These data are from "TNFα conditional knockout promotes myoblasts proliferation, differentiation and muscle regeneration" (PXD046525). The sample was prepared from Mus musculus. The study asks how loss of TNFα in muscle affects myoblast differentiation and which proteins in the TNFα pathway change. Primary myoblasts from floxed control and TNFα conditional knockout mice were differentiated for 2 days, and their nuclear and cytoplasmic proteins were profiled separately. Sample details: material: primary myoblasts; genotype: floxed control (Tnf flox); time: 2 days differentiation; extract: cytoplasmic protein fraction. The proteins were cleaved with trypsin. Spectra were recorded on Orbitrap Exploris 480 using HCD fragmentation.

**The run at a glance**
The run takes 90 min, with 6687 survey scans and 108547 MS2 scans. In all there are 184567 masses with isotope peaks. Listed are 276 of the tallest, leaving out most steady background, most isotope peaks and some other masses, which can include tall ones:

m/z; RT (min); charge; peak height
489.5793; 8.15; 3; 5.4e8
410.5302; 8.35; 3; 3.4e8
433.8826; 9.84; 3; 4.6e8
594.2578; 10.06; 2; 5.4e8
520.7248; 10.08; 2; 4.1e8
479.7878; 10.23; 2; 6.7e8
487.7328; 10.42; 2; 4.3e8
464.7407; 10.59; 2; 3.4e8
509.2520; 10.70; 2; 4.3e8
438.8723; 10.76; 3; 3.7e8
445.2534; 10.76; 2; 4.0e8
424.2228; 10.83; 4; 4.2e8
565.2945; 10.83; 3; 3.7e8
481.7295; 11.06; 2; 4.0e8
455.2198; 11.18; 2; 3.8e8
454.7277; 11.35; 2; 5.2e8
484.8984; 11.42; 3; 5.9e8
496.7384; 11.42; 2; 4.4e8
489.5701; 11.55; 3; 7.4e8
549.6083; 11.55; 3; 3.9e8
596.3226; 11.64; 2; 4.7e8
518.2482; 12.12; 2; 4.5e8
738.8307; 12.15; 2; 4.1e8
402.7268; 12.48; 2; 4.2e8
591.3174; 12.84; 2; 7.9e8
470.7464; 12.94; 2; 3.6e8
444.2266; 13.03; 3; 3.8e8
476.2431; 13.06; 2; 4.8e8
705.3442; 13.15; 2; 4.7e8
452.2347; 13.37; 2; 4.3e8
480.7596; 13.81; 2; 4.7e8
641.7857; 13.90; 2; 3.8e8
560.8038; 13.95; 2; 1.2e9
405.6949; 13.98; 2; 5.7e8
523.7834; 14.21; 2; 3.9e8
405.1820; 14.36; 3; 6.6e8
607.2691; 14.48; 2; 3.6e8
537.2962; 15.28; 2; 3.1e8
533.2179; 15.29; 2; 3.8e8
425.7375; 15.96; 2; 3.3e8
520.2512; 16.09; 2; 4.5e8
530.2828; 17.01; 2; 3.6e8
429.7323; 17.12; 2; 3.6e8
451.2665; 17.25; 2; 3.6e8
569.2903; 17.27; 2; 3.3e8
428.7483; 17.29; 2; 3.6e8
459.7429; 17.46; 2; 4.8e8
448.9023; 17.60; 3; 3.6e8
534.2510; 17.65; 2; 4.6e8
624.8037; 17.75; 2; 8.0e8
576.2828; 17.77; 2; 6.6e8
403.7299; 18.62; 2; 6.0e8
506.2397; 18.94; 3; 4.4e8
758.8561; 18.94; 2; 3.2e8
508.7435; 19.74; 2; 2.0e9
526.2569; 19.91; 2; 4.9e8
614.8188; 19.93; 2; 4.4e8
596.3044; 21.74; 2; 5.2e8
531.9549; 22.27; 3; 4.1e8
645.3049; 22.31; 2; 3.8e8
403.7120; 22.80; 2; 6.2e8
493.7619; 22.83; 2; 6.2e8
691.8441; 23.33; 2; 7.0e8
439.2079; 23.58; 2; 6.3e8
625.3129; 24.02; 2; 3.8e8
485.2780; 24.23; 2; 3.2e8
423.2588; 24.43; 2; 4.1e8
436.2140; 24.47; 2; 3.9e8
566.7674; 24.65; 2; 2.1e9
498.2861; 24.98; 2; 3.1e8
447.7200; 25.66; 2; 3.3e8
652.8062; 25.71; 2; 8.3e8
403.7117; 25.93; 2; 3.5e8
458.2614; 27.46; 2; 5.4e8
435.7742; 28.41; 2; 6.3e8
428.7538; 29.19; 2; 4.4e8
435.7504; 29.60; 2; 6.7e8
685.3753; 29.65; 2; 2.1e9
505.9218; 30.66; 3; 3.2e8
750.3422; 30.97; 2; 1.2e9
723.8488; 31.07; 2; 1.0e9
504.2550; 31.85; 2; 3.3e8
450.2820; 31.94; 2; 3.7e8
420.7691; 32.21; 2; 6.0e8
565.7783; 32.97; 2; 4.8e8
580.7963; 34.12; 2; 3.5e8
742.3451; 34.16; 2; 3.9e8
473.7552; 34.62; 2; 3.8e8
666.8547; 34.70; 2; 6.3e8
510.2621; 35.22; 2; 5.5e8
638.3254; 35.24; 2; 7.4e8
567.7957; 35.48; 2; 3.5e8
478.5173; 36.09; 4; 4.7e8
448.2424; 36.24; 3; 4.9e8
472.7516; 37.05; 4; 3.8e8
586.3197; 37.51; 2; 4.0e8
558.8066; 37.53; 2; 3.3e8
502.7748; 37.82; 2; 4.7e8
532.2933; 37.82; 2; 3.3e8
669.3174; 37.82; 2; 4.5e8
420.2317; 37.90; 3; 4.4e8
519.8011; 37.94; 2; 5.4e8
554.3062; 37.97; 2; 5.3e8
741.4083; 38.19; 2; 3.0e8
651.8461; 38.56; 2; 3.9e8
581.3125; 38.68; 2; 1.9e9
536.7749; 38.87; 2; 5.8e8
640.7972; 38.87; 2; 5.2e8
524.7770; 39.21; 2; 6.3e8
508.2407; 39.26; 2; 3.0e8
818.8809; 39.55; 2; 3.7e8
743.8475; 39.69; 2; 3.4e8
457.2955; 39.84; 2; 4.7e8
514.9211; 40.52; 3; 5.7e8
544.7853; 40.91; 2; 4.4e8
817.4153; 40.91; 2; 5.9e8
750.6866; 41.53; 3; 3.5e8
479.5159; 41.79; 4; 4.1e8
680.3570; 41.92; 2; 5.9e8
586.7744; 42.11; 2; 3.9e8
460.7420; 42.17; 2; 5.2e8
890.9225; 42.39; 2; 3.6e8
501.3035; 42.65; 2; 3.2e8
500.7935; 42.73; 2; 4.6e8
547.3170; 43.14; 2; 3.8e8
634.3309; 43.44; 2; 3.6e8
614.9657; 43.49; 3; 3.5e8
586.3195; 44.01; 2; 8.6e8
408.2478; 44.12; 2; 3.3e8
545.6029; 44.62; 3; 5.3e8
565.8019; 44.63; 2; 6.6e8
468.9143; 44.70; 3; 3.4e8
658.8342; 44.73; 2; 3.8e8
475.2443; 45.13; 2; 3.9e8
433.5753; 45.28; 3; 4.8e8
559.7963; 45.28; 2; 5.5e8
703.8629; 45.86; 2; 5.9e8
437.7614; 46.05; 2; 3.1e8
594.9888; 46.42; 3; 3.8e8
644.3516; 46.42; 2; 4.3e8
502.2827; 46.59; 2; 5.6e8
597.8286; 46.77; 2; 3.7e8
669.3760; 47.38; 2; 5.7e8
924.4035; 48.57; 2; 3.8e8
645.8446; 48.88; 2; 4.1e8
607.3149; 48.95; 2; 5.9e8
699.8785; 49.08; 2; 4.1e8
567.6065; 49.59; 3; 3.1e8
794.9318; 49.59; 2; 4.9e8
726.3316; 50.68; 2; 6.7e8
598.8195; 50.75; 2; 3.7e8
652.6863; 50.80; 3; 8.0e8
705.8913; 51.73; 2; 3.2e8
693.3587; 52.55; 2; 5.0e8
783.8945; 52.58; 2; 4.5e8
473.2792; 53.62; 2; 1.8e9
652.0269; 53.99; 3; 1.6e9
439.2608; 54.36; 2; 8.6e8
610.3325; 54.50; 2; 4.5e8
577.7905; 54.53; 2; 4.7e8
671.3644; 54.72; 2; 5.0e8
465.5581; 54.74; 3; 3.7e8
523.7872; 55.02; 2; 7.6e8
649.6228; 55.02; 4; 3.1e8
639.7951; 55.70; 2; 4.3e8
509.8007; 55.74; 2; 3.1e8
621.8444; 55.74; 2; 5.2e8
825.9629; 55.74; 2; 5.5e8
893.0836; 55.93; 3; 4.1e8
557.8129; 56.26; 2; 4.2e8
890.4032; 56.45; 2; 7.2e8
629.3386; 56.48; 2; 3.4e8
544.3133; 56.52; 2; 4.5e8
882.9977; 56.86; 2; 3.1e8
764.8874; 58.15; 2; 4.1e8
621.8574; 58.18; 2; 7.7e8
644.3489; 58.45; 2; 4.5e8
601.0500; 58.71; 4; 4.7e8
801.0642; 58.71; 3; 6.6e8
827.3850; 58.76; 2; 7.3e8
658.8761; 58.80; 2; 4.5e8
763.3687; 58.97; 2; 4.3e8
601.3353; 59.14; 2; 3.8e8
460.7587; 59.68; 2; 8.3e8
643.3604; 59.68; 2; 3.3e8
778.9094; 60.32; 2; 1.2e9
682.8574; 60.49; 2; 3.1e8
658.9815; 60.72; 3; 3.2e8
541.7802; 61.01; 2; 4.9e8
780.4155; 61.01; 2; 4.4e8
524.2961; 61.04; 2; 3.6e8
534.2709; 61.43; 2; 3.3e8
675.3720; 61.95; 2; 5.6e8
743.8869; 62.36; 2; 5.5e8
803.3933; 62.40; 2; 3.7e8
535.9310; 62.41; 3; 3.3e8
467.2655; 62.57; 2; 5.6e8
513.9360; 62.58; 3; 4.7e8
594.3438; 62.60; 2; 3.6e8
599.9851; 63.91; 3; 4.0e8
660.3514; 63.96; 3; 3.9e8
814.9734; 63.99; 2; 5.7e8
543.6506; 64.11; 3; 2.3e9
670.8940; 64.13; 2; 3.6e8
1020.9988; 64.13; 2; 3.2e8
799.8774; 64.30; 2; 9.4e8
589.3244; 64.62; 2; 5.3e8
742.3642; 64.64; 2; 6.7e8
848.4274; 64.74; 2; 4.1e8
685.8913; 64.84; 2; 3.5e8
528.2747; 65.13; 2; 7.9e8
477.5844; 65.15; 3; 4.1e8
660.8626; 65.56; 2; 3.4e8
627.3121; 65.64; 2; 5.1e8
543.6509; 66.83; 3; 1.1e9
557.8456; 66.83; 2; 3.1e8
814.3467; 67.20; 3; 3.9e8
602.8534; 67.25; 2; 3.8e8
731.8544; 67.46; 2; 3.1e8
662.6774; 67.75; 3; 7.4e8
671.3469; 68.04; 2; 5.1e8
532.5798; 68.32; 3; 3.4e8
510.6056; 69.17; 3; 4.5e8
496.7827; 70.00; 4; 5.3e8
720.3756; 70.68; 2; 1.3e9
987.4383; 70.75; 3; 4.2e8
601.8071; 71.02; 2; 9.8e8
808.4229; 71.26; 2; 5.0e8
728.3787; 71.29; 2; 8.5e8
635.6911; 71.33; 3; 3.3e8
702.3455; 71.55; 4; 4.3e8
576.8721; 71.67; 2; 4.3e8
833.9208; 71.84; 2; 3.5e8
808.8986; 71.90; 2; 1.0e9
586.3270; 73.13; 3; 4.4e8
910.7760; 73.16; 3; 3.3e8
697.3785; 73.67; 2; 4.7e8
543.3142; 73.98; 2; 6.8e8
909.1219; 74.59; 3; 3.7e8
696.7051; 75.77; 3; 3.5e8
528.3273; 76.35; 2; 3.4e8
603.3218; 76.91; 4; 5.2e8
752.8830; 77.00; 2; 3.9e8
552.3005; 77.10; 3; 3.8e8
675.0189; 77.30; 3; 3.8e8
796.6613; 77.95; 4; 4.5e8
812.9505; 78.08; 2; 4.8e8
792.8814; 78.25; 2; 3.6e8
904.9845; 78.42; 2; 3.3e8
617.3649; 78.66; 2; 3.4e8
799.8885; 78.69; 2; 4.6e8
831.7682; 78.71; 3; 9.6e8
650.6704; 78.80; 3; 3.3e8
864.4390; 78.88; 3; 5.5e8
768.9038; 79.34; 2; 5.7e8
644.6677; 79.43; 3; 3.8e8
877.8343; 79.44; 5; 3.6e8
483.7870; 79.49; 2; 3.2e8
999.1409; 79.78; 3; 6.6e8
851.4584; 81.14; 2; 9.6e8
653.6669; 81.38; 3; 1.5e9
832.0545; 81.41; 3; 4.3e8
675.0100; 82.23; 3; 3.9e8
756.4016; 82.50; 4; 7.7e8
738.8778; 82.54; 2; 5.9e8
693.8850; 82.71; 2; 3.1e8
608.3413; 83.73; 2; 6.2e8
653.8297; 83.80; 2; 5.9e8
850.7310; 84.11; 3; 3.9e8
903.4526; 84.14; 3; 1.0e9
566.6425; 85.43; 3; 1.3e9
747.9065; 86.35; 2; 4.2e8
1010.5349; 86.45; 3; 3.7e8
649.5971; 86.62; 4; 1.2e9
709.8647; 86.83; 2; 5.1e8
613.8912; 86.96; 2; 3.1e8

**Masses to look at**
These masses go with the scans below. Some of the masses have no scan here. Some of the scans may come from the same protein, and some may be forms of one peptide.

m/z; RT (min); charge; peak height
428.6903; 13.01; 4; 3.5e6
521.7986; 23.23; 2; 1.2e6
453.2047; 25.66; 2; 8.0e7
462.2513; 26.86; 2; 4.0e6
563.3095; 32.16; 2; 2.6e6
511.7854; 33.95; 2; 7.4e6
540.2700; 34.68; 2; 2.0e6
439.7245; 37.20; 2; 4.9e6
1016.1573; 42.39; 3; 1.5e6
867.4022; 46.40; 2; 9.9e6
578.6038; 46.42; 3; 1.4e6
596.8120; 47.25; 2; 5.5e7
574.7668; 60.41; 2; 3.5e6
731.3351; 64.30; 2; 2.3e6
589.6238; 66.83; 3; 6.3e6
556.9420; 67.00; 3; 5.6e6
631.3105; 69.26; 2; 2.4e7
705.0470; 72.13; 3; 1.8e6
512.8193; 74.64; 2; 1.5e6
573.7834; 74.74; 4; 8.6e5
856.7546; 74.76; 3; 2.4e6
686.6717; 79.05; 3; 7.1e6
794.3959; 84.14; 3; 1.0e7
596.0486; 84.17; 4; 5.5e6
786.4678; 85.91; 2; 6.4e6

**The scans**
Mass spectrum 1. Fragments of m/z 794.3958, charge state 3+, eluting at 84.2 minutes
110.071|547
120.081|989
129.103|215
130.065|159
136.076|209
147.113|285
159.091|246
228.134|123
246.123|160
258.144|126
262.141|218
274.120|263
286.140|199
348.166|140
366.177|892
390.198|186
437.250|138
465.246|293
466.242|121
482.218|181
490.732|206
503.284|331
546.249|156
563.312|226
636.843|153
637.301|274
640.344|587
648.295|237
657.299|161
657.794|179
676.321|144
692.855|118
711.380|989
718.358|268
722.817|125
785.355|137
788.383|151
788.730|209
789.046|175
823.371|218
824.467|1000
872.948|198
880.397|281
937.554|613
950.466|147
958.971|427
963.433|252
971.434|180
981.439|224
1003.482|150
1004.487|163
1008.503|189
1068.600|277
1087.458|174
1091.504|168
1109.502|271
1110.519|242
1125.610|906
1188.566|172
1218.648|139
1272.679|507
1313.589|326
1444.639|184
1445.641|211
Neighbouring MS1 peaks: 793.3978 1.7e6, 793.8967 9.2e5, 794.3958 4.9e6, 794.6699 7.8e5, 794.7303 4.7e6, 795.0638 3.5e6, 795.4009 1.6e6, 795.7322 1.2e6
Peak assignments: 824.47 is y(7); 120.08 is immonium F; 711.38 is y(6); 1125.61 is y(10); 366.18 is b(3); 937.55 is y(8); 640.34 is y(5); 110.07 is immonium H; 1272.68 is y(11); 958.97 is y(17)(2+); 503.28 is y(4); 1313.59 is b(12); 465.25 is b(4); 147.11 is y(1); 880.40 is b(8); 1068.60 is y(9); 637.30 is b(6); 1109.50 is b(10); 718.36 is y(19)(3+); 963.43 is b(9)-H2O; 159.09 is immonium W; 648.30 is b(12)-H2O(2+); 563.31 is y(10)(2+); 981.44 is b(9); 823.37 is b(7); 262.14 is y(2); 129.10 is y(1)-H2O; 1445.64 is b(13) M+1; 788.73 is parent-NH3(3+); 872.95 is y(15)(2+); 1008.50 is y(18)(2+); 390.20 is y(3); 1444.64 is b(13); 482.22 is b(9)-H2O(2+); 1091.50 is b(10)-H2O; 657.30 is b(12)(2+); 546.25 is b(10)-H2O(2+); 636.84 is y(11)(2+); 788.38 is parent-H2O(3+); 950.47 is y(17)-NH3(2+); 348.17 is b(3)-H2O; 437.25 is a(4); 722.82 is b(13)(2+)
ID: LN[+0.9840]HVGDWGTQFGMLIAHLQDK
Reliability: 0.90
Source protein: Arginine--tRNA ligase, cytoplasmic (Rars1, Q9D0I9)

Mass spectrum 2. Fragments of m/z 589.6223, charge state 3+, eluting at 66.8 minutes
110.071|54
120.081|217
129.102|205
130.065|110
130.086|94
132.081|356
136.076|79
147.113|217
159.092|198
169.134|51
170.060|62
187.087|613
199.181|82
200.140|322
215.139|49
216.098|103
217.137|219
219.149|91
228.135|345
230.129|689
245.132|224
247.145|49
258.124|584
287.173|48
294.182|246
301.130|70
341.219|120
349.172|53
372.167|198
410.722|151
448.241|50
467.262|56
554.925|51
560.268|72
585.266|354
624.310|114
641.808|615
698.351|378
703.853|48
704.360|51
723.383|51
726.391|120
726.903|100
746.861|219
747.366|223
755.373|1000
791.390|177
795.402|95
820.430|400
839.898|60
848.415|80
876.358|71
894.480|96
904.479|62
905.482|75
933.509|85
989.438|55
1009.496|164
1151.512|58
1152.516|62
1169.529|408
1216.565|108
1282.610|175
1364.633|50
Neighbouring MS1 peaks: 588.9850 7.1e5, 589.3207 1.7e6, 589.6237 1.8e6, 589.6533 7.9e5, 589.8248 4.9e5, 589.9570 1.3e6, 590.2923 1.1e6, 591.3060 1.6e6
Peak assignments: 755.37 is y(12)(2+); 230.13 is a(2); 641.81 is y(10)(2+); 258.12 is b(2); 1169.53 is y(9); 698.35 is y(11)(2+); 585.27 is y(9)(2+); 228.14 is int NL; 200.14 is int NL-CO; 294.18 is y(2); 747.37 is y(12)-NH3(2+) M+1; 746.86 is y(12)-NH3(2+); 120.08 is immonium F; 147.11 is y(1); 129.10 is y(1)-H2O; 159.09 is immonium W; 372.17 is b(3); 1282.61 is y(10); 1009.50 is y(8); 341.22 is int NLI; 795.40 is y(6); 130.09 is y(1)-NH3; 848.42 is y(13)(2+); 301.13 is int WN; 1152.52 is y(9)-H2O M+1; 839.90 is y(13)-NH3(2+); 1151.51 is y(9)-H2O
ID: AWNLIC[+57.0215]DVSREEFK
Reliability: 0.99
Source protein: Arginine--tRNA ligase, cytoplasmic (Rars1, Q9D0I9)
Likely interfering peptide: VFLTTAEVISQQVSDK, 3+, precursor 588.99. Ions: 247.15 is b(2); 349.17 is y(3); 448.24 is y(4); 704.36 is y(6); 791.39 is y(7); 904.48 is y(8)

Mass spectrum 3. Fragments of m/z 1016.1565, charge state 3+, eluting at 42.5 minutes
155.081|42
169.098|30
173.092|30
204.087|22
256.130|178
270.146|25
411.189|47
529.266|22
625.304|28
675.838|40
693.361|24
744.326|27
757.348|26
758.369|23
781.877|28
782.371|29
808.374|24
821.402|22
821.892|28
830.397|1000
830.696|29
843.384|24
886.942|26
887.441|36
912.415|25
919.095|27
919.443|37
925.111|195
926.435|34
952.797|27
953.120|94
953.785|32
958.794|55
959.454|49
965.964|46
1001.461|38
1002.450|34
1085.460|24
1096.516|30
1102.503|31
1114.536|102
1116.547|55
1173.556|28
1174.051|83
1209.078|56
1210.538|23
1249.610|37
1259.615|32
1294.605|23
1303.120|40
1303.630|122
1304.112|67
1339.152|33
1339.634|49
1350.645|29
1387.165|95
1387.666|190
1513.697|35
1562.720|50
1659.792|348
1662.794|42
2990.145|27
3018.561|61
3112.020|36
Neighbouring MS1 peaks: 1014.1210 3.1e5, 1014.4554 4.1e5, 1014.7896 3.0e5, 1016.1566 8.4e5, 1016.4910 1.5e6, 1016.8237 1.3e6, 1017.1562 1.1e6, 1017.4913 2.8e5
Peak assignments: 830.40 is y(15)(2+); 1659.79 is y(15); 925.11 is y(27)(3+); 1387.67 is b(15); 256.13 is b(3)-H2O; 1303.63 is y(25)(2+) M+1; 1387.17 is y(27)(2+); 1209.08 is y(23)(2+); 1116.55 is y(21)(2+); 958.79 is y(28)(3+); 1562.72 is y(14); 411.19 is int PPDT; 965.96 is y(18)(2+); 155.08 is b(2)-H2O; 1303.12 is y(25)(2+); 675.84 is y(12)(2+); 1249.61 is y(11); 887.44 is y(16)(2+) M+1; 1259.62 is y(24)(2+); 173.09 is b(2); 169.10 is int PA; 1350.65 is y(12); 625.30 is y(11)(2+); 1173.56 is y(22)(2+); 781.88 is y(14)(2+); 821.89 is y(15)-NH3(2+); 886.94 is y(16)(2+); 270.15 is int TPA; 808.37 is y(7); 693.36 is y(6); 1294.61 is y(25)-NH3(2+); 821.40 is y(15)-H2O(2+); 529.27 is b(6)
ID: ATTPASTANSDVSAIPPDTPSKEDNEGFVK
Reliability: 0.99
Source protein: C-Jun-amino-terminal kinase-interacting protein 4 (Spag9, Q58A65)

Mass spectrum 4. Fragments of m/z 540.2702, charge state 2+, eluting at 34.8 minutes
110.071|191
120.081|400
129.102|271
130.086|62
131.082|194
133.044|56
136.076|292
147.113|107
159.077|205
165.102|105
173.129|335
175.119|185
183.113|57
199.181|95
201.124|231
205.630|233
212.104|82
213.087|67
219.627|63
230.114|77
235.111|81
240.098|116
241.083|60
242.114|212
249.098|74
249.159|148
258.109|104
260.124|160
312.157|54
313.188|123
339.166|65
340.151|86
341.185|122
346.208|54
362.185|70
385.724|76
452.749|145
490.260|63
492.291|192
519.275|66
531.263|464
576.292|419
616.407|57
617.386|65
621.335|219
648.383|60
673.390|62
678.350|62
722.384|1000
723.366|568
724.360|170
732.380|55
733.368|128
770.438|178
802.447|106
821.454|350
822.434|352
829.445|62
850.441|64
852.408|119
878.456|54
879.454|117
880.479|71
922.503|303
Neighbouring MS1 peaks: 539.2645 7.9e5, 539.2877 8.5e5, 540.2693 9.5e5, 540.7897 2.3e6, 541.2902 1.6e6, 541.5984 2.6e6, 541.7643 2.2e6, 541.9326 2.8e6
Peak assignments: 723.37 is y(6); 531.26 is parent-H2O(2+); 576.29 is y(5); 120.08 is immonium F; 822.43 is y(7); 175.12 is y(1); 240.10 is b(2)-H2O; 258.11 is b(2); 340.15 is b(3)-NH3; 230.11 is a(2); 362.19 is y(6)(2+); 519.28 is y(4); 339.17 is b(3)-H2O; 241.08 is b(2)-NH3; 133.04 is immonium C(cam)
ID: QEVFGC[+57.0215]AIR
Reliability: 0.99
Source protein: Arginine--tRNA ligase, cytoplasmic (Rars1, Q9D0I9)

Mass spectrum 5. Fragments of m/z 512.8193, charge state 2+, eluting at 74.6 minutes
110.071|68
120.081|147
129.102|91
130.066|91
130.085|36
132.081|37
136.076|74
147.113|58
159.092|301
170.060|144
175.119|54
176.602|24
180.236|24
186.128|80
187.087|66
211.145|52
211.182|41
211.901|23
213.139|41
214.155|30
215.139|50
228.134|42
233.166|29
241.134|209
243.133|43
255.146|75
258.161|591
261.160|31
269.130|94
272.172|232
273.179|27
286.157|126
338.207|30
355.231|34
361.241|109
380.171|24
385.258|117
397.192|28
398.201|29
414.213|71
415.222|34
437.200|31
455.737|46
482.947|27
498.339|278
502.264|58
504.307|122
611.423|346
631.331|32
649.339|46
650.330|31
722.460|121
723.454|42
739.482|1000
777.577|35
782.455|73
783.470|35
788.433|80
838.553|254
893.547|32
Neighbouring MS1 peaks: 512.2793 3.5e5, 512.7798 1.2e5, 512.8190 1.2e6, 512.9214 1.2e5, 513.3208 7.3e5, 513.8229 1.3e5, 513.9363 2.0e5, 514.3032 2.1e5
Peak assignments: 739.48 is y(6); 258.16 is a(2); 611.42 is y(5); 159.09 is immonium W; 498.34 is y(4); 838.55 is y(7); 272.17 is y(2); 286.16 is b(2); 504.31 is parent-NH3(2+); 722.46 is y(6)-NH3; 385.26 is y(3); 255.15 is y(2)-NH3; 414.21 is b(3); 175.12 is y(1); 211.15 is int IP; 228.13 is int VQ; 397.19 is b(3)-NH3
ID: WVQLLIPR
Reliability: 0.99
Source protein: Proteasome activator complex subunit 3 (Psme3, P61290)

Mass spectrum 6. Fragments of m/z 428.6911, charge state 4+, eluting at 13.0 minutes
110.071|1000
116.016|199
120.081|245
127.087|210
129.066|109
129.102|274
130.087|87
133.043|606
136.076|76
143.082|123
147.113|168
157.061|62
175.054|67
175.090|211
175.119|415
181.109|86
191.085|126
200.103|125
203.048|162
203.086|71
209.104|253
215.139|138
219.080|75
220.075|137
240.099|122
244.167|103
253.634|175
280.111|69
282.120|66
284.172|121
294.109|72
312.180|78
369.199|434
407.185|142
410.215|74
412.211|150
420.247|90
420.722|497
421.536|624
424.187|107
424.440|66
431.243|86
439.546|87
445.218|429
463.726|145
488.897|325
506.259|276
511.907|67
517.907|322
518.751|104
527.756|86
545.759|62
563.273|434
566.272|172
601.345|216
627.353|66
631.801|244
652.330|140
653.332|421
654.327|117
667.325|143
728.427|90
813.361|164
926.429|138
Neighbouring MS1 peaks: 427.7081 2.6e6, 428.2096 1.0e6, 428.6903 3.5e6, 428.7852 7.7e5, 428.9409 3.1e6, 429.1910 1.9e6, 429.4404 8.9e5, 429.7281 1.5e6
Peak assignments: 110.07 is immonium H; 421.54 is y(10)(3+); 133.04 is a(1); 369.20 is y(3); 563.27 is y(9)(2+); 445.22 is y(11)(3+); 653.33 is y(5); 175.12 is y(1); 488.90 is y(12)(3+); 517.91 is y(13)(3+); 506.26 is y(4); 209.10 is int AH; 120.08 is immonium F; 631.80 is y(10)(2+); 175.09 is int MA-CO; 253.63 is y(4)(2+); 813.36 is y(6); 463.73 is y(7)(2+); 667.33 is y(11)(2+); 407.19 is y(6)(2+); 926.43 is y(7); 220.08 is a(2); 191.09 is int SM-CO; 200.10 is int AQ; 424.19 is parent-H2O(4+); 181.11 is int AH-CO; 527.76 is y(8)(2+); 312.18 is y(2); 219.08 is int SM; 294.11 is b(5)(2+); 203.09 is int MA; 424.44 is parent-NH3(4+)
ID: C[+57.0215]SMAHAQLC[+57.0215]FHGHR
Reliability: 0.99
Source protein: C-Jun-amino-terminal kinase-interacting protein 4 (Spag9, Q58A65)

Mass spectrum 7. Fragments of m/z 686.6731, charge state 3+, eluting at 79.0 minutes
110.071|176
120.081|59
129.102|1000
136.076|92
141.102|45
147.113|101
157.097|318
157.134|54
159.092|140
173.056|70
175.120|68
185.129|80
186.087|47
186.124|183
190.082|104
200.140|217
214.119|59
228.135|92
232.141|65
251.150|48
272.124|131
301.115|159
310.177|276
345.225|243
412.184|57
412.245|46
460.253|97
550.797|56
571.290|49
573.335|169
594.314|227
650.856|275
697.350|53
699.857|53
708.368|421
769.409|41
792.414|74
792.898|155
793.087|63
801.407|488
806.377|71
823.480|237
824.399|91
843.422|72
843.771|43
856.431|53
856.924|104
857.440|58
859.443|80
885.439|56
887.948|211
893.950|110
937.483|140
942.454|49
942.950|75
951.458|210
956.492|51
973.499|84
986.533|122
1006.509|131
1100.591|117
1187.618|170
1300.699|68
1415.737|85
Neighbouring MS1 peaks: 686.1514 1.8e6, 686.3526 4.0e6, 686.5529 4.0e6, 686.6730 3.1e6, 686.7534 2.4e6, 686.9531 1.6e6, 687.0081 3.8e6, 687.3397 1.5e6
Peak assignments: 129.10 is a(2); 801.41 is y(13)(2+); 708.37 is y(12)(2+); 157.10 is b(2); 650.86 is y(11)(2+); 345.23 is y(3); 823.48 is y(7); 594.31 is y(10)(2+); 951.46 is y(16)(2+); 110.07 is immonium H; 1187.62 is y(10); 573.34 is y(5); 301.12 is int DGQ; 792.90 is y(13)-NH3(2+); 159.09 is immonium W; 272.12 is b(3); 986.53 is y(8); 1100.59 is y(9); 893.95 is y(15)(2+); 856.92 is y(14)-NH3(2+); 460.25 is y(4); 136.08 is immonium Y; 1415.74 is y(12); 942.95 is y(16)-NH3(2+); 792.41 is y(13)-H2O(2+); 173.06 is int DG; 175.12 is y(1); 1300.70 is y(11); 232.14 is y(2); 885.44 is y(15)-NH3(2+); 550.80 is y(9)(2+); 856.43 is y(14)-H2O(2+); 699.86 is y(12)-NH3(2+); 942.45 is b(17)(2+); 251.15 is int HL; 186.09 is int GQ; 412.25 is y(7)(2+)
ID: GVDGQWDLSNYHLLDLGR
Reliability: 0.99
Source protein: C-Jun-amino-terminal kinase-interacting protein 4 (Spag9, Q58A65)

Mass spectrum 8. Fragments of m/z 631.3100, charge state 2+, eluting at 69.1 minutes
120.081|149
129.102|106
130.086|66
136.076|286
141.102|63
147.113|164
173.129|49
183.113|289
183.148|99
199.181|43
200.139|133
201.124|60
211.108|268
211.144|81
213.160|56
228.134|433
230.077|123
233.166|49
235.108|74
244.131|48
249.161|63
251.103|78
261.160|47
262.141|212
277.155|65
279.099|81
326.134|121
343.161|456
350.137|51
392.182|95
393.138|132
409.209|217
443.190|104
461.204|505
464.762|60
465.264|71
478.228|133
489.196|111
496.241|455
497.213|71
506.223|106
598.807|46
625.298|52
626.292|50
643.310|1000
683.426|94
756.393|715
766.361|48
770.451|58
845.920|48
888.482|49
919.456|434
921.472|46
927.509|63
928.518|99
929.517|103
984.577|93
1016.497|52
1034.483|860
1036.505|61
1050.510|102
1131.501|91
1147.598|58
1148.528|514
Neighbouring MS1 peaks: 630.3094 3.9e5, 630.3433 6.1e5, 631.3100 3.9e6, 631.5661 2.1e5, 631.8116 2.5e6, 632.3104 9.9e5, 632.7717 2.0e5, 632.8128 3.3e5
Peak assignments: 643.31 is y(5); 1034.48 is y(8); 756.39 is y(6); 1148.53 is y(9); 343.16 is b(3); 496.24 is y(4); 919.46 is y(7); 228.13 is b(2); 136.08 is immonium Y; 211.11 is b(2)-NH3; 409.21 is y(3); 262.14 is y(2); 147.11 is y(1); 120.08 is immonium F; 200.14 is a(2); 478.23 is y(4)-H2O; 393.14 is int NDY; 230.08 is int ND; 326.13 is b(3)-NH3; 489.20 is b(4)-NH3; 506.22 is b(4); 129.10 is y(1)-H2O; 392.18 is y(3)-NH3; 1131.50 is y(9)-NH3; 279.10 is int DY; 251.10 is int DY-CO; 235.11 is int FS; 130.09 is y(1)-NH3; 277.16 is int YI; 249.16 is int YI-CO; 625.30 is y(5)-H2O; 350.14 is int SFD; 233.17 is int IF-CO; 244.13 is y(2)-H2O; 261.16 is int IF
ID: LNDYIFSFDK
Reliability: 0.99
Source protein: Arginine--tRNA ligase, cytoplasmic (Rars1, Q9D0I9)

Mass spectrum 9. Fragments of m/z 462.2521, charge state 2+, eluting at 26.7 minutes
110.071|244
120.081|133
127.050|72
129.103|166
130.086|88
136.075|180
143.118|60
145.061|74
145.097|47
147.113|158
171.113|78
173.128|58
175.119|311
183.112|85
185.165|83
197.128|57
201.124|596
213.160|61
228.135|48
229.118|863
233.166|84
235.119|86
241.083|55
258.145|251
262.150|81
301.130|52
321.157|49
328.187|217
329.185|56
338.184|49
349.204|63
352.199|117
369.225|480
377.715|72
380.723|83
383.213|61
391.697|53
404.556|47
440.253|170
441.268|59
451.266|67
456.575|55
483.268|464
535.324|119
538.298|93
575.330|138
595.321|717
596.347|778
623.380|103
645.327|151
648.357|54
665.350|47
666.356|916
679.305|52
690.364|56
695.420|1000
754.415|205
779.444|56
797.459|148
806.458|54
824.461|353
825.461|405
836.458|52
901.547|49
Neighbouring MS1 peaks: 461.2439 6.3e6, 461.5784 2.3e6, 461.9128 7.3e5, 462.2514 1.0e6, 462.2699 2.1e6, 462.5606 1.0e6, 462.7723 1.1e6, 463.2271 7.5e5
Peak assignments: 666.36 is y(6); 595.32 is y(5); 175.12 is y(1); 258.15 is b(3); 136.08 is immonium Y; 538.30 is y(4); 145.06 is b(2); 127.05 is b(2)-H2O; 451.27 is y(3); 779.44 is y(7); 329.19 is b(4); 836.46 is y(8); 321.16 is y(2)-NH3; 338.18 is y(2)
ID: SGLAGSIYR
Reliability: 0.99
Source protein: C-Jun-amino-terminal kinase-interacting protein 4 (Spag9, Q58A65) (or a close relative)

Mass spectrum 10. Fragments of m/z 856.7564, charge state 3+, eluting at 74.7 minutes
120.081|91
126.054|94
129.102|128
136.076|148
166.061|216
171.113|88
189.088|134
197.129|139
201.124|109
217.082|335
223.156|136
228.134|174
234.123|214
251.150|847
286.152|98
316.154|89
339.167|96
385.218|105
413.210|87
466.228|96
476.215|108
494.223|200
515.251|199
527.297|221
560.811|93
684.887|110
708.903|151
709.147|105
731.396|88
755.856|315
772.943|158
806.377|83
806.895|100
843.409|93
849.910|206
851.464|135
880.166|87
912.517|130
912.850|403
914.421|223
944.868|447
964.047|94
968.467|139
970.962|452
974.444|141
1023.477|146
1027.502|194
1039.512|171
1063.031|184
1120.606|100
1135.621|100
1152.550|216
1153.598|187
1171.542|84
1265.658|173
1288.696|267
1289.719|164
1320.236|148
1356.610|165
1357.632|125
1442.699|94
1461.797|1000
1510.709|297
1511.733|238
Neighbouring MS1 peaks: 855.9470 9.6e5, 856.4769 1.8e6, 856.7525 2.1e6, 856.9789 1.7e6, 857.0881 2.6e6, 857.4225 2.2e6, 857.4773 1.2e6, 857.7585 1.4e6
Peak assignments: 970.96 is y(17)(2+); 217.08 is b(2); 755.86 is y(13)(2+); 1510.71 is y(13); 914.42 is y(16)(2+); 849.91 is y(15)(2+); 515.25 is b(5); 1027.50 is y(18)(2+); 1063.03 is y(19)(2+); 136.08 is immonium Y; 189.09 is a(2); 129.10 is y(1)-H2O; 316.15 is b(3); 1171.54 is y(10); 806.38 is y(14)(2+)
ID: SEVQAIIESTPELDMDKDLSGYK
Reliability: 0.90
Source protein: C-Jun-amino-terminal kinase-interacting protein 4 (Spag9, Q58A65)

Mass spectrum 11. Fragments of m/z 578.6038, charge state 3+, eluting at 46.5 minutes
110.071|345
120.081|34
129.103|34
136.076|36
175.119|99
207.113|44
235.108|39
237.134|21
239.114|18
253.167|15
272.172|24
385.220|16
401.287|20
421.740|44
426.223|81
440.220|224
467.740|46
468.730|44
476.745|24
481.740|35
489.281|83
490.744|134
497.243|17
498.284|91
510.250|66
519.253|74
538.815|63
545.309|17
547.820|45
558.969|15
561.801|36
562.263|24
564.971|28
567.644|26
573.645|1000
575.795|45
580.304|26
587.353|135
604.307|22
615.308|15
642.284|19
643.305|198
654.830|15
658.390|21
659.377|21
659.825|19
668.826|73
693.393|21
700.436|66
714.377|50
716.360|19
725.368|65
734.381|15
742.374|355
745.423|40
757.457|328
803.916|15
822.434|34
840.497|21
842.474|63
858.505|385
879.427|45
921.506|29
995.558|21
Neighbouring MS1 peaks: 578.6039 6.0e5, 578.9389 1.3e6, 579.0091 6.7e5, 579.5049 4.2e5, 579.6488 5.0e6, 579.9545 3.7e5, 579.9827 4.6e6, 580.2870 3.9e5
Peak assignments: 175.12 is y(1); 842.47 is y(7); 421.74 is y(7)(2+); 745.42 is y(6); 658.39 is y(5); 545.31 is y(4)
ID: NC[+57.0215]GC[+57.0215]LEASPSLEQLR
Reliability: 0.90
Source protein: Arginine--tRNA ligase, cytoplasmic (Rars1, Q9D0I9)

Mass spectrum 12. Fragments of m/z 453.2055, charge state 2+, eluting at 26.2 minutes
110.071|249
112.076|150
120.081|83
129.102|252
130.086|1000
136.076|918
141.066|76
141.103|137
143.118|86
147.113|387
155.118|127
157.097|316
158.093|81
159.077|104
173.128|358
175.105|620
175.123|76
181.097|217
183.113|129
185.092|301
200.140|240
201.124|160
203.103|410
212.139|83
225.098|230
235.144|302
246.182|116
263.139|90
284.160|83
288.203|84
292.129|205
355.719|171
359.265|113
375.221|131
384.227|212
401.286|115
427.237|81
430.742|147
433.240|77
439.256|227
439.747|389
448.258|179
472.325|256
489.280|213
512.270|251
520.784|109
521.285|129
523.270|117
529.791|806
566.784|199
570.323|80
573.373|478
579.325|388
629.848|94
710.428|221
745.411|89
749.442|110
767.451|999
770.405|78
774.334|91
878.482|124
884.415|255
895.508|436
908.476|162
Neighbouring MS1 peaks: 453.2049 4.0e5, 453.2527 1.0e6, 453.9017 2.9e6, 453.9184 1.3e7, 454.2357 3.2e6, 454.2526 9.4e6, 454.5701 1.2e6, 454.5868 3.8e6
Peak assignments: none made
ID: unidentified
Part of the spectrum fits: TTVYQGHTALLR, 3+, precursor 453.92. Ions: 203.10 is b(2); 288.20 is y(2); 401.29 is y(3); 472.33 is y(4); 573.37 is y(5); 710.43 is y(6); 767.45 is y(7); 895.51 is y(8)

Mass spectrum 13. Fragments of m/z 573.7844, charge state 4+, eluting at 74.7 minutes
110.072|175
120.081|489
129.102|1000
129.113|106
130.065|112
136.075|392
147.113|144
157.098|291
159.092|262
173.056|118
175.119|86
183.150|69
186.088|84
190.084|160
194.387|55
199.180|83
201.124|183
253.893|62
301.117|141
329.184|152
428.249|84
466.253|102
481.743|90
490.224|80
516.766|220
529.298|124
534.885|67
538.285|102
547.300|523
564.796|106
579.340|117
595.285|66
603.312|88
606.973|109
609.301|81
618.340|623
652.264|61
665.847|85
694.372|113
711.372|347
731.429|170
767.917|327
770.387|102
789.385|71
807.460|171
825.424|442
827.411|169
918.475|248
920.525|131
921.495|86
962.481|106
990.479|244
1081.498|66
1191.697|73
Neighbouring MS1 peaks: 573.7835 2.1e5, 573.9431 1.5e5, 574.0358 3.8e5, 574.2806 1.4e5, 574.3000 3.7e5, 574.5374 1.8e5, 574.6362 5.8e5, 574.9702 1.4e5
Against scan 7, the neutral mass is about 234.11 Da heavier. The peaks in common include scan 7's b(2). Shifted by that mass, divided by the ion's charge: scan 7's y(2) to 466.25 (y(4) here), y(3) to 579.34 (y(5) here), y(4) to 694.37 (y(6) here), y(5) to 807.46 (y(7) here), y(7)(2+) to 529.30 (y(9)(2+) here).
Peak assignments: 129.10 is a(2); 825.42 is y(14)(2+); 136.08 is immonium Y; 711.37 is y(12)(2+); 767.92 is y(13)(2+); 157.10 is b(2); 159.09 is immonium W; 918.48 is y(15)(2+); 201.12 is int LS; 110.07 is immonium H; 807.46 is y(7); 301.12 is int DGQ; 920.53 is y(8); 529.30 is y(9)(2+); 173.06 is int DG; 579.34 is y(5); 694.37 is y(6); 129.11 is immonium R; 466.25 is y(4); 186.09 is int GQ
ID: GVDGQWDLSNYHLLDLGRPH
Reliability: 0.99
Source protein: C-Jun-amino-terminal kinase-interacting protein 4 (Spag9, Q58A65)

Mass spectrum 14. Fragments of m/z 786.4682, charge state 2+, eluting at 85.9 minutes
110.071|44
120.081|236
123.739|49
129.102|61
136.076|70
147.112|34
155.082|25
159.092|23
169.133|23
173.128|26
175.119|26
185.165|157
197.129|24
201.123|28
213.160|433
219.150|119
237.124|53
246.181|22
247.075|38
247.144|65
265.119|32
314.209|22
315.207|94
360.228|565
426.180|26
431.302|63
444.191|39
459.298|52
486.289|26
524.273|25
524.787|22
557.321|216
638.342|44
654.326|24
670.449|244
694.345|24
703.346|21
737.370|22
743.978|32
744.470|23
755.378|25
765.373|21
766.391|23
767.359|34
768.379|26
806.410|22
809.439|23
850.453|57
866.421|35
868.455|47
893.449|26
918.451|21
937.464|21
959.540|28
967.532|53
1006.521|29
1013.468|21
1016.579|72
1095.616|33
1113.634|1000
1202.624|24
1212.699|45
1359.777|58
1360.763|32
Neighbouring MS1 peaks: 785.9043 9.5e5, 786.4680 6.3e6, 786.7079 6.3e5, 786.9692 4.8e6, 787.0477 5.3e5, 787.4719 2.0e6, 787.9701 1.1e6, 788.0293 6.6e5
Peak assignments: 1113.63 is y(11); 360.23 is b(3); 213.16 is b(2); 670.45 is y(6); 120.08 is immonium F; 557.32 is y(11)(2+); 185.17 is a(2); 219.15 is int VF-CO; 1016.58 is y(10); 247.14 is int VF; 431.30 is a(4); 129.10 is y(1)-H2O; 1359.78 is y(13); 459.30 is b(4); 1212.70 is y(12); 444.19 is int PGCSV; 147.11 is y(1); 1095.62 is y(11)-H2O; 155.08 is int PG; 197.13 is int VP; 169.13 is int VP-CO; 246.18 is y(2); 314.21 is int TIV
ID: IVFVPGCSVPLTIVK
Reliability: 0.99
Source protein: Arginine--tRNA ligase, cytoplasmic (Rars1, Q9D0I9)

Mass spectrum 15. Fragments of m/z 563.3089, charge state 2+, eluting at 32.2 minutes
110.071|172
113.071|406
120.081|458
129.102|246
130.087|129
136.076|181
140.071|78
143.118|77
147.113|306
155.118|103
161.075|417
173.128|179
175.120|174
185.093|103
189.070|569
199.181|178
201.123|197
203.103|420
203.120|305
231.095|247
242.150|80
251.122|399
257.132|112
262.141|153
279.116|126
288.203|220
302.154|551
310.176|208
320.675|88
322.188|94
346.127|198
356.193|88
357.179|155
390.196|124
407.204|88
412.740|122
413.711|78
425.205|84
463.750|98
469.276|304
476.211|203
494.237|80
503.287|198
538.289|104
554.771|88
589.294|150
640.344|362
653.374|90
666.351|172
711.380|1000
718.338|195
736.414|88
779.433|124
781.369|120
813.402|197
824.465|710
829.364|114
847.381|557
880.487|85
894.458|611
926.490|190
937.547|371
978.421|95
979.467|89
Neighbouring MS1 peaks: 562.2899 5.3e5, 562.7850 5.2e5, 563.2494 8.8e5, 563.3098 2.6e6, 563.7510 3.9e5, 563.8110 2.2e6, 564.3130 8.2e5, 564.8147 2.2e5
Compared with scan 1, this peptide measures about 1255.56 Da lighter. Recurring here: scan 1's y(1), y(2), y(3), y(4), y(5), y(6), y(7) and y(8).
Peak assignments: 711.38 is y(6); 824.47 is y(7); 189.07 is b(2); 302.15 is b(3); 161.08 is a(2); 937.55 is y(8); 640.34 is y(5); 147.11 is y(1); 469.28 is y(8)(2+); 129.10 is y(1)-H2O; 503.29 is y(4); 110.07 is immonium H; 357.18 is int LQD; 262.14 is y(2); 130.09 is y(1)-NH3; 390.20 is y(3); 412.74 is y(7)(2+); 322.19 is int IAH; 356.19 is y(6)(2+); 320.68 is y(5)(2+); 736.41 is b(7); 242.15 is int LQ; 494.24 is int HLQD
ID: GMLIAHLQDK
Reliability: 0.99
Source protein: Arginine--tRNA ligase, cytoplasmic (Rars1, Q9D0I9)

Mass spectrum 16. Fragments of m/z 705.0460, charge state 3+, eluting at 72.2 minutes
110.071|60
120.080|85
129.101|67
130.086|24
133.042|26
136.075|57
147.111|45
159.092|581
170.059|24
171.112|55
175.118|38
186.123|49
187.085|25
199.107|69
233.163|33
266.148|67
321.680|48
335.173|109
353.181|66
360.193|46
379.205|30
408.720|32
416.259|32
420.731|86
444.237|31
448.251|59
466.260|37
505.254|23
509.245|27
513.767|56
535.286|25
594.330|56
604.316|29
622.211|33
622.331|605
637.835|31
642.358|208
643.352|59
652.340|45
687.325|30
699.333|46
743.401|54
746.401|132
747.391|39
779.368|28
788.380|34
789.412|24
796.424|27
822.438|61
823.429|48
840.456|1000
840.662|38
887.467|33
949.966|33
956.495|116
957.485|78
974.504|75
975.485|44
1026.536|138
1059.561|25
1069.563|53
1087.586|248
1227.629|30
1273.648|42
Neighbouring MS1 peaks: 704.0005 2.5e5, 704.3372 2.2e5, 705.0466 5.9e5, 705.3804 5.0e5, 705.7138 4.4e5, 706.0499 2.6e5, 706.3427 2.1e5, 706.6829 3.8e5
Peak assignments: 840.46 is y(7); 622.33 is b(7); 159.09 is immonium W; 1087.59 is b(12); 642.36 is y(5); 1026.54 is y(8); 746.40 is y(13)(2+); 956.50 is b(11)-H2O; 420.73 is y(7)(2+); 974.50 is b(11); 199.11 is int PT; 266.15 is int PPA; 353.18 is int PPAS; 822.44 is y(7)-H2O; 110.07 is immonium H; 513.77 is y(8)(2+); 594.33 is a(7); 171.11 is int PT-CO; 743.40 is y(6); 1069.56 is b(12)-H2O; 321.68 is y(5)(2+); 823.43 is y(7)-NH3; 360.19 is b(8)(2+); 652.34 is int PPASLW; 1273.65 is b(13); 175.12 is y(1); 466.26 is int PPASL; 887.47 is b(10); 408.72 is b(9)(2+); 416.26 is y(3); 444.24 is b(10)(2+); 379.21 is b(4); 604.32 is b(7)-H2O; 535.29 is b(12)-H2O(2+); 505.25 is b(6)-H2O
ID: HGAISGVPPASLWPTPEQLR
Reliability: 0.99
Source protein: Large ribosomal subunit protein mL64 (Gadd45gip1, Q9CR59)

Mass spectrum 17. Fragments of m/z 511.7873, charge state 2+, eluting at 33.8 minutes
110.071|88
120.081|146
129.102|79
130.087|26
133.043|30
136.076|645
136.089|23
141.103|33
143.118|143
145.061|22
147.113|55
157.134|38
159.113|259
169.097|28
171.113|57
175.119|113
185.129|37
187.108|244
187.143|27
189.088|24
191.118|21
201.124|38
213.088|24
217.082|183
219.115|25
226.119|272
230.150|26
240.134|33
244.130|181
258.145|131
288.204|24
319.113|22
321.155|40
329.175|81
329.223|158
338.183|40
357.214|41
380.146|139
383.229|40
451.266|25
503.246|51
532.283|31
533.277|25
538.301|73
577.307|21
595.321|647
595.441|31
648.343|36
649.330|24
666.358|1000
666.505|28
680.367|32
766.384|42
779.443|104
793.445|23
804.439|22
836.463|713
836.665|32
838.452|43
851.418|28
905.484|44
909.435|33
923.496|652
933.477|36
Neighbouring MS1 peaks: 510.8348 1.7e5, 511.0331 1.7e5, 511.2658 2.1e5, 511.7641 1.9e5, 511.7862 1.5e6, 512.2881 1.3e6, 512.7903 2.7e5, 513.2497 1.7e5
Compared with scan 9, this peptide measures about 99.07 Da heavier. The peaks in common include that scan's y(1), y(2), y(3), y(4), y(5), y(6), y(7) and y(8). Moved by the same mass: that scan's b(2) to 244.13 (b(3) here), b(3) to 357.21 (b(4) here).
Peak assignments: 666.36 is y(6); 836.46 is y(8); 923.50 is y(9); 595.32 is y(5); 136.08 is immonium Y; 226.12 is b(3)-H2O; 159.11 is a(2); 187.11 is b(2); 244.13 is b(3); 143.12 is int GL-CO; 258.15 is int SGL; 175.12 is y(1); 779.44 is y(7); 538.30 is y(4); 171.11 is int GL; 905.48 is y(9)-H2O; 357.21 is b(4); 321.16 is y(2)-NH3; 338.18 is y(2); 157.13 is int LA-CO; 201.12 is int SI; 185.13 is int LA; 648.34 is y(6)-H2O; 240.13 is int SGL-H2O; 169.10 is b(2)-H2O; 451.27 is y(3); 649.33 is y(6)-NH3; 145.06 is int SG; 577.31 is y(5)-H2O
ID: VSGLAGSIYR
Reliability: 0.99
Source protein: C-Jun-amino-terminal kinase-interacting protein 4 (Spag9, Q58A65) (or a close relative)

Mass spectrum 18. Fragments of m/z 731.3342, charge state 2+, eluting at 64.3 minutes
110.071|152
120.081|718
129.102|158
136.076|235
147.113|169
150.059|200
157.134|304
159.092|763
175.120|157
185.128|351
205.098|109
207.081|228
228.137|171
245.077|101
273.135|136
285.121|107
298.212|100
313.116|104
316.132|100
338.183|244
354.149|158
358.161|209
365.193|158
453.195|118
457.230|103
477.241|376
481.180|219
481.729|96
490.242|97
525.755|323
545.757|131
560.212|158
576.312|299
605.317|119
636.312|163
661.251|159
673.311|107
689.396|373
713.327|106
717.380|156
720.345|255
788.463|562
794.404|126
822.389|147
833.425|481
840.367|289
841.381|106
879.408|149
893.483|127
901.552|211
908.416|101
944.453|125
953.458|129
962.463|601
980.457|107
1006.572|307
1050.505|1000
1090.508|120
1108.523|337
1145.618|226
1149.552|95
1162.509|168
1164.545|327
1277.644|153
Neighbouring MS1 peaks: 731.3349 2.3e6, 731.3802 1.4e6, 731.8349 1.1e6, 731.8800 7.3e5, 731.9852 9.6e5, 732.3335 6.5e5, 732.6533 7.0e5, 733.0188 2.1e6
Peak assignments: 159.09 is immonium W; 120.08 is immonium F; 962.46 is b(9)-H2O; 1108.52 is b(10); 207.08 is y(2); 150.06 is y(1); 228.14 is b(2); 636.31 is b(6); 354.15 is y(3); 365.19 is b(3); 110.07 is immonium H; 879.41 is b(8); 822.39 is b(7); 545.76 is b(10)-H2O(2+); 1090.51 is b(10)-H2O; 980.46 is b(9); 481.73 is b(9)-H2O(2+)
ID: LNHVGDWGTQFGM
Reliability: 0.99
Source protein: Arginine--tRNA ligase, cytoplasmic (Rars1, Q9D0I9)

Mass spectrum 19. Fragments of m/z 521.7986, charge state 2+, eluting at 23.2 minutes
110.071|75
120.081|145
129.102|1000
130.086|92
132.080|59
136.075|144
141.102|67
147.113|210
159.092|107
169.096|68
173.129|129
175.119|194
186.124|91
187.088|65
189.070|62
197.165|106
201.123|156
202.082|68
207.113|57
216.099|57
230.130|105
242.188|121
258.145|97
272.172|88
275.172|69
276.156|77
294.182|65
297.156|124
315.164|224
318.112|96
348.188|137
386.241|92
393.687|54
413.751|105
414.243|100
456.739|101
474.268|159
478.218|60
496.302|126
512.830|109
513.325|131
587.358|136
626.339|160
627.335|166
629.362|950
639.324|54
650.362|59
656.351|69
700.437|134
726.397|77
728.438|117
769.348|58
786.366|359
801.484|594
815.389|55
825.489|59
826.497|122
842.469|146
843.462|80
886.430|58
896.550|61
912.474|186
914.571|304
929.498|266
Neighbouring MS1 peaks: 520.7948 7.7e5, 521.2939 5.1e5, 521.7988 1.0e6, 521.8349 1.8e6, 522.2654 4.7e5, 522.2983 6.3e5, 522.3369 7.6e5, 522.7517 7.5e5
Peak assignments: 129.10 is y(1)-H2O; 629.36 is y(6); 929.50 is y(9); 315.16 is b(3); 147.11 is y(1); 912.47 is y(9)-NH3; 201.12 is b(2); 842.47 is y(8); 348.19 is y(3); 173.13 is a(2); 297.16 is b(3)-H2O; 728.44 is y(7); 456.74 is y(9)-NH3(2+); 414.24 is b(4); 258.15 is y(5)-NH3(2+); 386.24 is a(4); 130.09 is y(1)-NH3
ID: ISNVPAISNK
Reliability: 0.99
Source protein: Prolargin (Prelp, Q9JK53)
Likely interfering peptide: KLTLLAQQK, 2+, precursor 521.84. Ions: 242.19 is b(2); 275.17 is y(2); 474.27 is y(4); 700.44 is y(6); 801.48 is y(7); 914.57 is y(8)

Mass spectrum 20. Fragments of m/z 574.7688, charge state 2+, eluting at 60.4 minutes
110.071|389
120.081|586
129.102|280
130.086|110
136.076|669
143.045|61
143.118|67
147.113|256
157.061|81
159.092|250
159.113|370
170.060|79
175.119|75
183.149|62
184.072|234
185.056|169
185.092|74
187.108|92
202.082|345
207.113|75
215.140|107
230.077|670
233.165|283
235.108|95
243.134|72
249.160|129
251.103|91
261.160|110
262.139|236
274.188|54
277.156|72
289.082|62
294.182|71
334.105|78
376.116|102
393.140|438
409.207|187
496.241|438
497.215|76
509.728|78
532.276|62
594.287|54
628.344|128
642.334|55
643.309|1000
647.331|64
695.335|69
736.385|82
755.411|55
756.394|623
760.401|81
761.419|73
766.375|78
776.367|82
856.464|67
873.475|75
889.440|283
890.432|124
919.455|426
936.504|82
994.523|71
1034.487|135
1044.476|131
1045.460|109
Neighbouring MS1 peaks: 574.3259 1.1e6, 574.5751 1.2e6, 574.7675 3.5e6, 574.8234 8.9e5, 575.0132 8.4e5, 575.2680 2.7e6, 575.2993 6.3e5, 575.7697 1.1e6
Relative to scan 8, the neutral mass is about 113.08 Da lighter. Shared peaks include that scan's y(1), y(2), y(3), y(4), y(5), y(6), y(7) and y(8). Moved by the same mass: scan 8's b(3) to 230.08 (b(2) here), b(4) to 393.14 (b(3) here).
Peak assignments: 643.31 is y(5); 230.08 is b(2); 136.08 is immonium Y; 756.39 is y(6); 120.08 is immonium F; 393.14 is b(3); 496.24 is y(4); 919.46 is y(7); 202.08 is a(2); 233.17 is int IF-CO; 129.10 is y(1)-H2O; 147.11 is y(1); 262.14 is y(2); 409.21 is y(3); 1034.49 is y(8); 249.16 is int YI-CO; 261.16 is int IF; 130.09 is y(1)-NH3; 376.12 is b(3)-NH3; 235.11 is int FS; 207.11 is int FS-CO; 277.16 is int YI
ID: NDYIFSFDK
Reliability: 0.99
Source protein: Arginine--tRNA ligase, cytoplasmic (Rars1, Q9D0I9)

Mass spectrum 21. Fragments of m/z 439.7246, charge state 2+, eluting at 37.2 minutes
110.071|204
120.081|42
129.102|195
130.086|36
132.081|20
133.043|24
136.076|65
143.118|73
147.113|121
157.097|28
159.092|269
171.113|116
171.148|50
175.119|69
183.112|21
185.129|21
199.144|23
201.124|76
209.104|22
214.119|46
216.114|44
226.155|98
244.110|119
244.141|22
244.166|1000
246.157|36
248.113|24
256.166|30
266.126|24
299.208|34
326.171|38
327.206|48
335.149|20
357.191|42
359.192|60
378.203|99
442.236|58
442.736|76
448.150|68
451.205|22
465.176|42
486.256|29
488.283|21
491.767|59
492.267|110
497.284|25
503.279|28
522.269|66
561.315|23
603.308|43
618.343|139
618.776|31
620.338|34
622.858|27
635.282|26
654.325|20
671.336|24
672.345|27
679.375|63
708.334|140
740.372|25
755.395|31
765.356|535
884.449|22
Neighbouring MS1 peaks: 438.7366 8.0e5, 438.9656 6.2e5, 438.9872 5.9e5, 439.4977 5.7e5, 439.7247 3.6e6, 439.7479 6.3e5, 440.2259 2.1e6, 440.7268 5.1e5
Peak assignments: 244.17 is y(2); 765.36 is y(6); 159.09 is immonium W; 129.10 is y(1)-H2O; 708.33 is y(5); 147.11 is y(1); 171.11 is b(2); 226.16 is y(2)-H2O; 143.12 is a(2); 136.08 is immonium Y; 359.19 is y(3); 465.18 is int WYD; 357.19 is b(3); 130.09 is y(1)-NH3; 635.28 is b(5)
ID: IGWYDPK
Reliability: 0.99
Source protein: Arginine--tRNA ligase, cytoplasmic (Rars1, Q9D0I9)

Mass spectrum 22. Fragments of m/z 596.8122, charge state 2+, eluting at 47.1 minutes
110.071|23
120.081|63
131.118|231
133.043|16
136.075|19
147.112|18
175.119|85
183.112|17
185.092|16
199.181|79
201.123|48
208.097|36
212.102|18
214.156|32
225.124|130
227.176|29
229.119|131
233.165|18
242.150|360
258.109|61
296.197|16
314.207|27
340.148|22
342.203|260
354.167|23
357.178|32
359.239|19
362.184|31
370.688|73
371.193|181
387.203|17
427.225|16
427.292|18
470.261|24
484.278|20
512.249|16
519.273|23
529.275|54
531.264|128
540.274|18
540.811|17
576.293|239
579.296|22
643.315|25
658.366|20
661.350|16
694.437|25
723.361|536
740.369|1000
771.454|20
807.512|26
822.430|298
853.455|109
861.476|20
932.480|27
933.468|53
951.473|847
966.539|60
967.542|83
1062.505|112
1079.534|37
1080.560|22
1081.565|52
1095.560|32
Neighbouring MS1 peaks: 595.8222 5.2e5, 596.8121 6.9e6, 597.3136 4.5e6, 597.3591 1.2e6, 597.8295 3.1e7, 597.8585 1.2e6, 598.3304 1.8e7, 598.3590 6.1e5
Compared with scan 4, the neutral mass is about 113.08 Da heavier. Recurring here: that scan's y(1), y(4), y(5), y(6), y(6)(2+) and y(7). Shifted by that mass: scan 4's b(2) to 371.19 (b(3) here).
Peak assignments: 951.47 is y(8); 723.36 is y(6); 242.15 is b(2); 822.43 is y(7); 576.29 is y(5); 371.19 is b(3); 229.12 is int EV; 225.12 is b(2)-NH3; 531.26 is y(9)-H2O(2+); 1062.51 is y(9)-NH3; 175.12 is y(1); 120.08 is immonium F; 258.11 is int QE; 933.47 is y(8)-H2O; 201.12 is int EV-CO; 1079.53 is y(9); 214.16 is a(2); 357.18 is int QEV; 362.18 is y(6)(2+); 470.26 is b(4); 354.17 is b(3)-NH3; 519.27 is y(4); 359.24 is y(3); 540.27 is y(9)(2+); 133.04 is immonium C(cam)
ID: LQEVFGC[+57.0215]AIR
Reliability: 0.99
Source protein: Arginine--tRNA ligase, cytoplasmic (Rars1, Q9D0I9)

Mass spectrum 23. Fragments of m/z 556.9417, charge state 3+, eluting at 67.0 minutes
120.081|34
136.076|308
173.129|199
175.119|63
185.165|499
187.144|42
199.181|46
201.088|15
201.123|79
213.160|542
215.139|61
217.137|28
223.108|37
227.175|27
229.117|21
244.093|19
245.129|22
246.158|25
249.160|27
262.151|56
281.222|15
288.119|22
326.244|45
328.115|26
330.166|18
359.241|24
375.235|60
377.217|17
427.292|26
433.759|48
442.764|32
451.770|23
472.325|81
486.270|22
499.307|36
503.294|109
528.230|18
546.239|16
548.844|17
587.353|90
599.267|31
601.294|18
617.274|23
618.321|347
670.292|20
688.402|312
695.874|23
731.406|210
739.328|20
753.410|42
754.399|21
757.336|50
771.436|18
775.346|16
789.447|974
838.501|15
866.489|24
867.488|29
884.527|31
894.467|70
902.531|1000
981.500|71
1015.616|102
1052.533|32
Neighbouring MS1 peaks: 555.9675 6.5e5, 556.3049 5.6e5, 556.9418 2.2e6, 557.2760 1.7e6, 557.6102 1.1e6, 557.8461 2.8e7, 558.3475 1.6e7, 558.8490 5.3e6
Peak assignments: 618.32 is y(5); 136.08 is immonium Y; 731.41 is y(6); 173.13 is a(2); 503.29 is y(4); 201.12 is b(2); 981.50 is y(8); 894.47 is y(7); 175.12 is y(1); 375.24 is y(3); 262.15 is y(2); 757.34 is b(8)-H2O; 1052.53 is y(9); 599.27 is b(6)-H2O; 617.27 is b(6); 486.27 is y(4)-NH3; 288.12 is int SEA; 528.23 is b(5)-H2O; 601.29 is y(5)-NH3; 330.17 is b(3); 546.24 is b(5); 775.35 is b(8)
ID: TVESEAASYLDQISR
Reliability: 0.99
Source protein: Proteasome activator complex subunit 3 (Psme3, P61290)
Likely interfering peptide: VLITTDLLAR, 2+, precursor 557.85. Ions: 213.16 is b(2); 326.24 is b(3); 359.24 is y(3); 427.29 is b(4); 472.33 is y(4); 587.35 is y(5); 688.40 is y(6); 789.45 is y(7); 902.53 is y(8); 1015.62 is y(9)

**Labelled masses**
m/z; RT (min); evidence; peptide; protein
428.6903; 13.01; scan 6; C[+57.0215]SMAHAQLC[+57.0215]FHGHR; Spag9
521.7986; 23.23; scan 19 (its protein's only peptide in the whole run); ISNVPAISNK; Prelp (rests on one peptide)
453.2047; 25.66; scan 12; not assigned; -
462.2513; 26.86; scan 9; SGLAGSIYR; Spag9 (or a close relative)
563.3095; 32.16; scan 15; GMLIAHLQDK; Rars1
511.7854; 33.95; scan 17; VSGLAGSIYR; Spag9 (or a close relative)
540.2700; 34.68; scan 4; QEVFGC[+57.0215]AIR; Rars1
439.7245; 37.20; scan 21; IGWYDPK; Rars1
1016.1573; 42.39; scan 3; ATTPASTANSDVSAIPPDTPSKEDNEGFVK; Spag9
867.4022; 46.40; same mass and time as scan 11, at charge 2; NC[+57.0215]GC[+57.0215]LEASPSLEQLR; Rars1
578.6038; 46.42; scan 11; NC[+57.0215]GC[+57.0215]LEASPSLEQLR; Rars1
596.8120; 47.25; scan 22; LQEVFGC[+57.0215]AIR; Rars1
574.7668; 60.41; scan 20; NDYIFSFDK; Rars1
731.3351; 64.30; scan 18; LNHVGDWGTQFGM; Rars1
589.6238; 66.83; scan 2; AWNLIC[+57.0215]DVSREEFK; Rars1
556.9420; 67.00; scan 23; TVESEAASYLDQISR; Psme3
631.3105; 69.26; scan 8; LNDYIFSFDK; Rars1
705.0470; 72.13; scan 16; HGAISGVPPASLWPTPEQLR; Gadd45gip1
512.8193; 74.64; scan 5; WVQLLIPR; Psme3
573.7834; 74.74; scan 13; GVDGQWDLSNYHLLDLGRPH; Spag9
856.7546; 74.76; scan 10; SEVQAIIESTPELDMDKDLSGYK; Spag9
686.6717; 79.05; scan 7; GVDGQWDLSNYHLLDLGR; Spag9
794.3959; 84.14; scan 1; LN[+0.9840]HVGDWGTQFGMLIAHLQDK; Rars1
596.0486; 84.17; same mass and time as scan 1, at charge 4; LN[+0.9840]HVGDWGTQFGMLIAHLQDK; Rars1
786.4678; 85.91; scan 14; IVFVPGCSVPLTIVK; Rars1

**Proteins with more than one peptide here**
- Scans 1, 2, 4, 8, 11, 14, 15, 18, 20, 21 and 22: 11 peptides of Arginine--tRNA ligase, cytoplasmic (Rars1, Q9D0I9). These scans cover residues 31-45, 80-89, 235-255, 307-320, 363-377, 426-432 and 513-522 of its 660 residues.
- Scans 3, 6, 7, 9, 10, 13 and 17: 7 peptides of C-Jun-amino-terminal kinase-interacting protein 4 (Spag9, Q58A65). These scans cover residues 24-33, 274-303, 339-361, 1028-1047 and 1210-1223 of its 1321 residues. 2 of the peptides could also come from a close relative.
- Scans 5 and 23: 2 peptides of Proteasome activator complex subunit 3 (Psme3, P61290). These scans cover residues 139-146 and 167-181 of its 254 residues.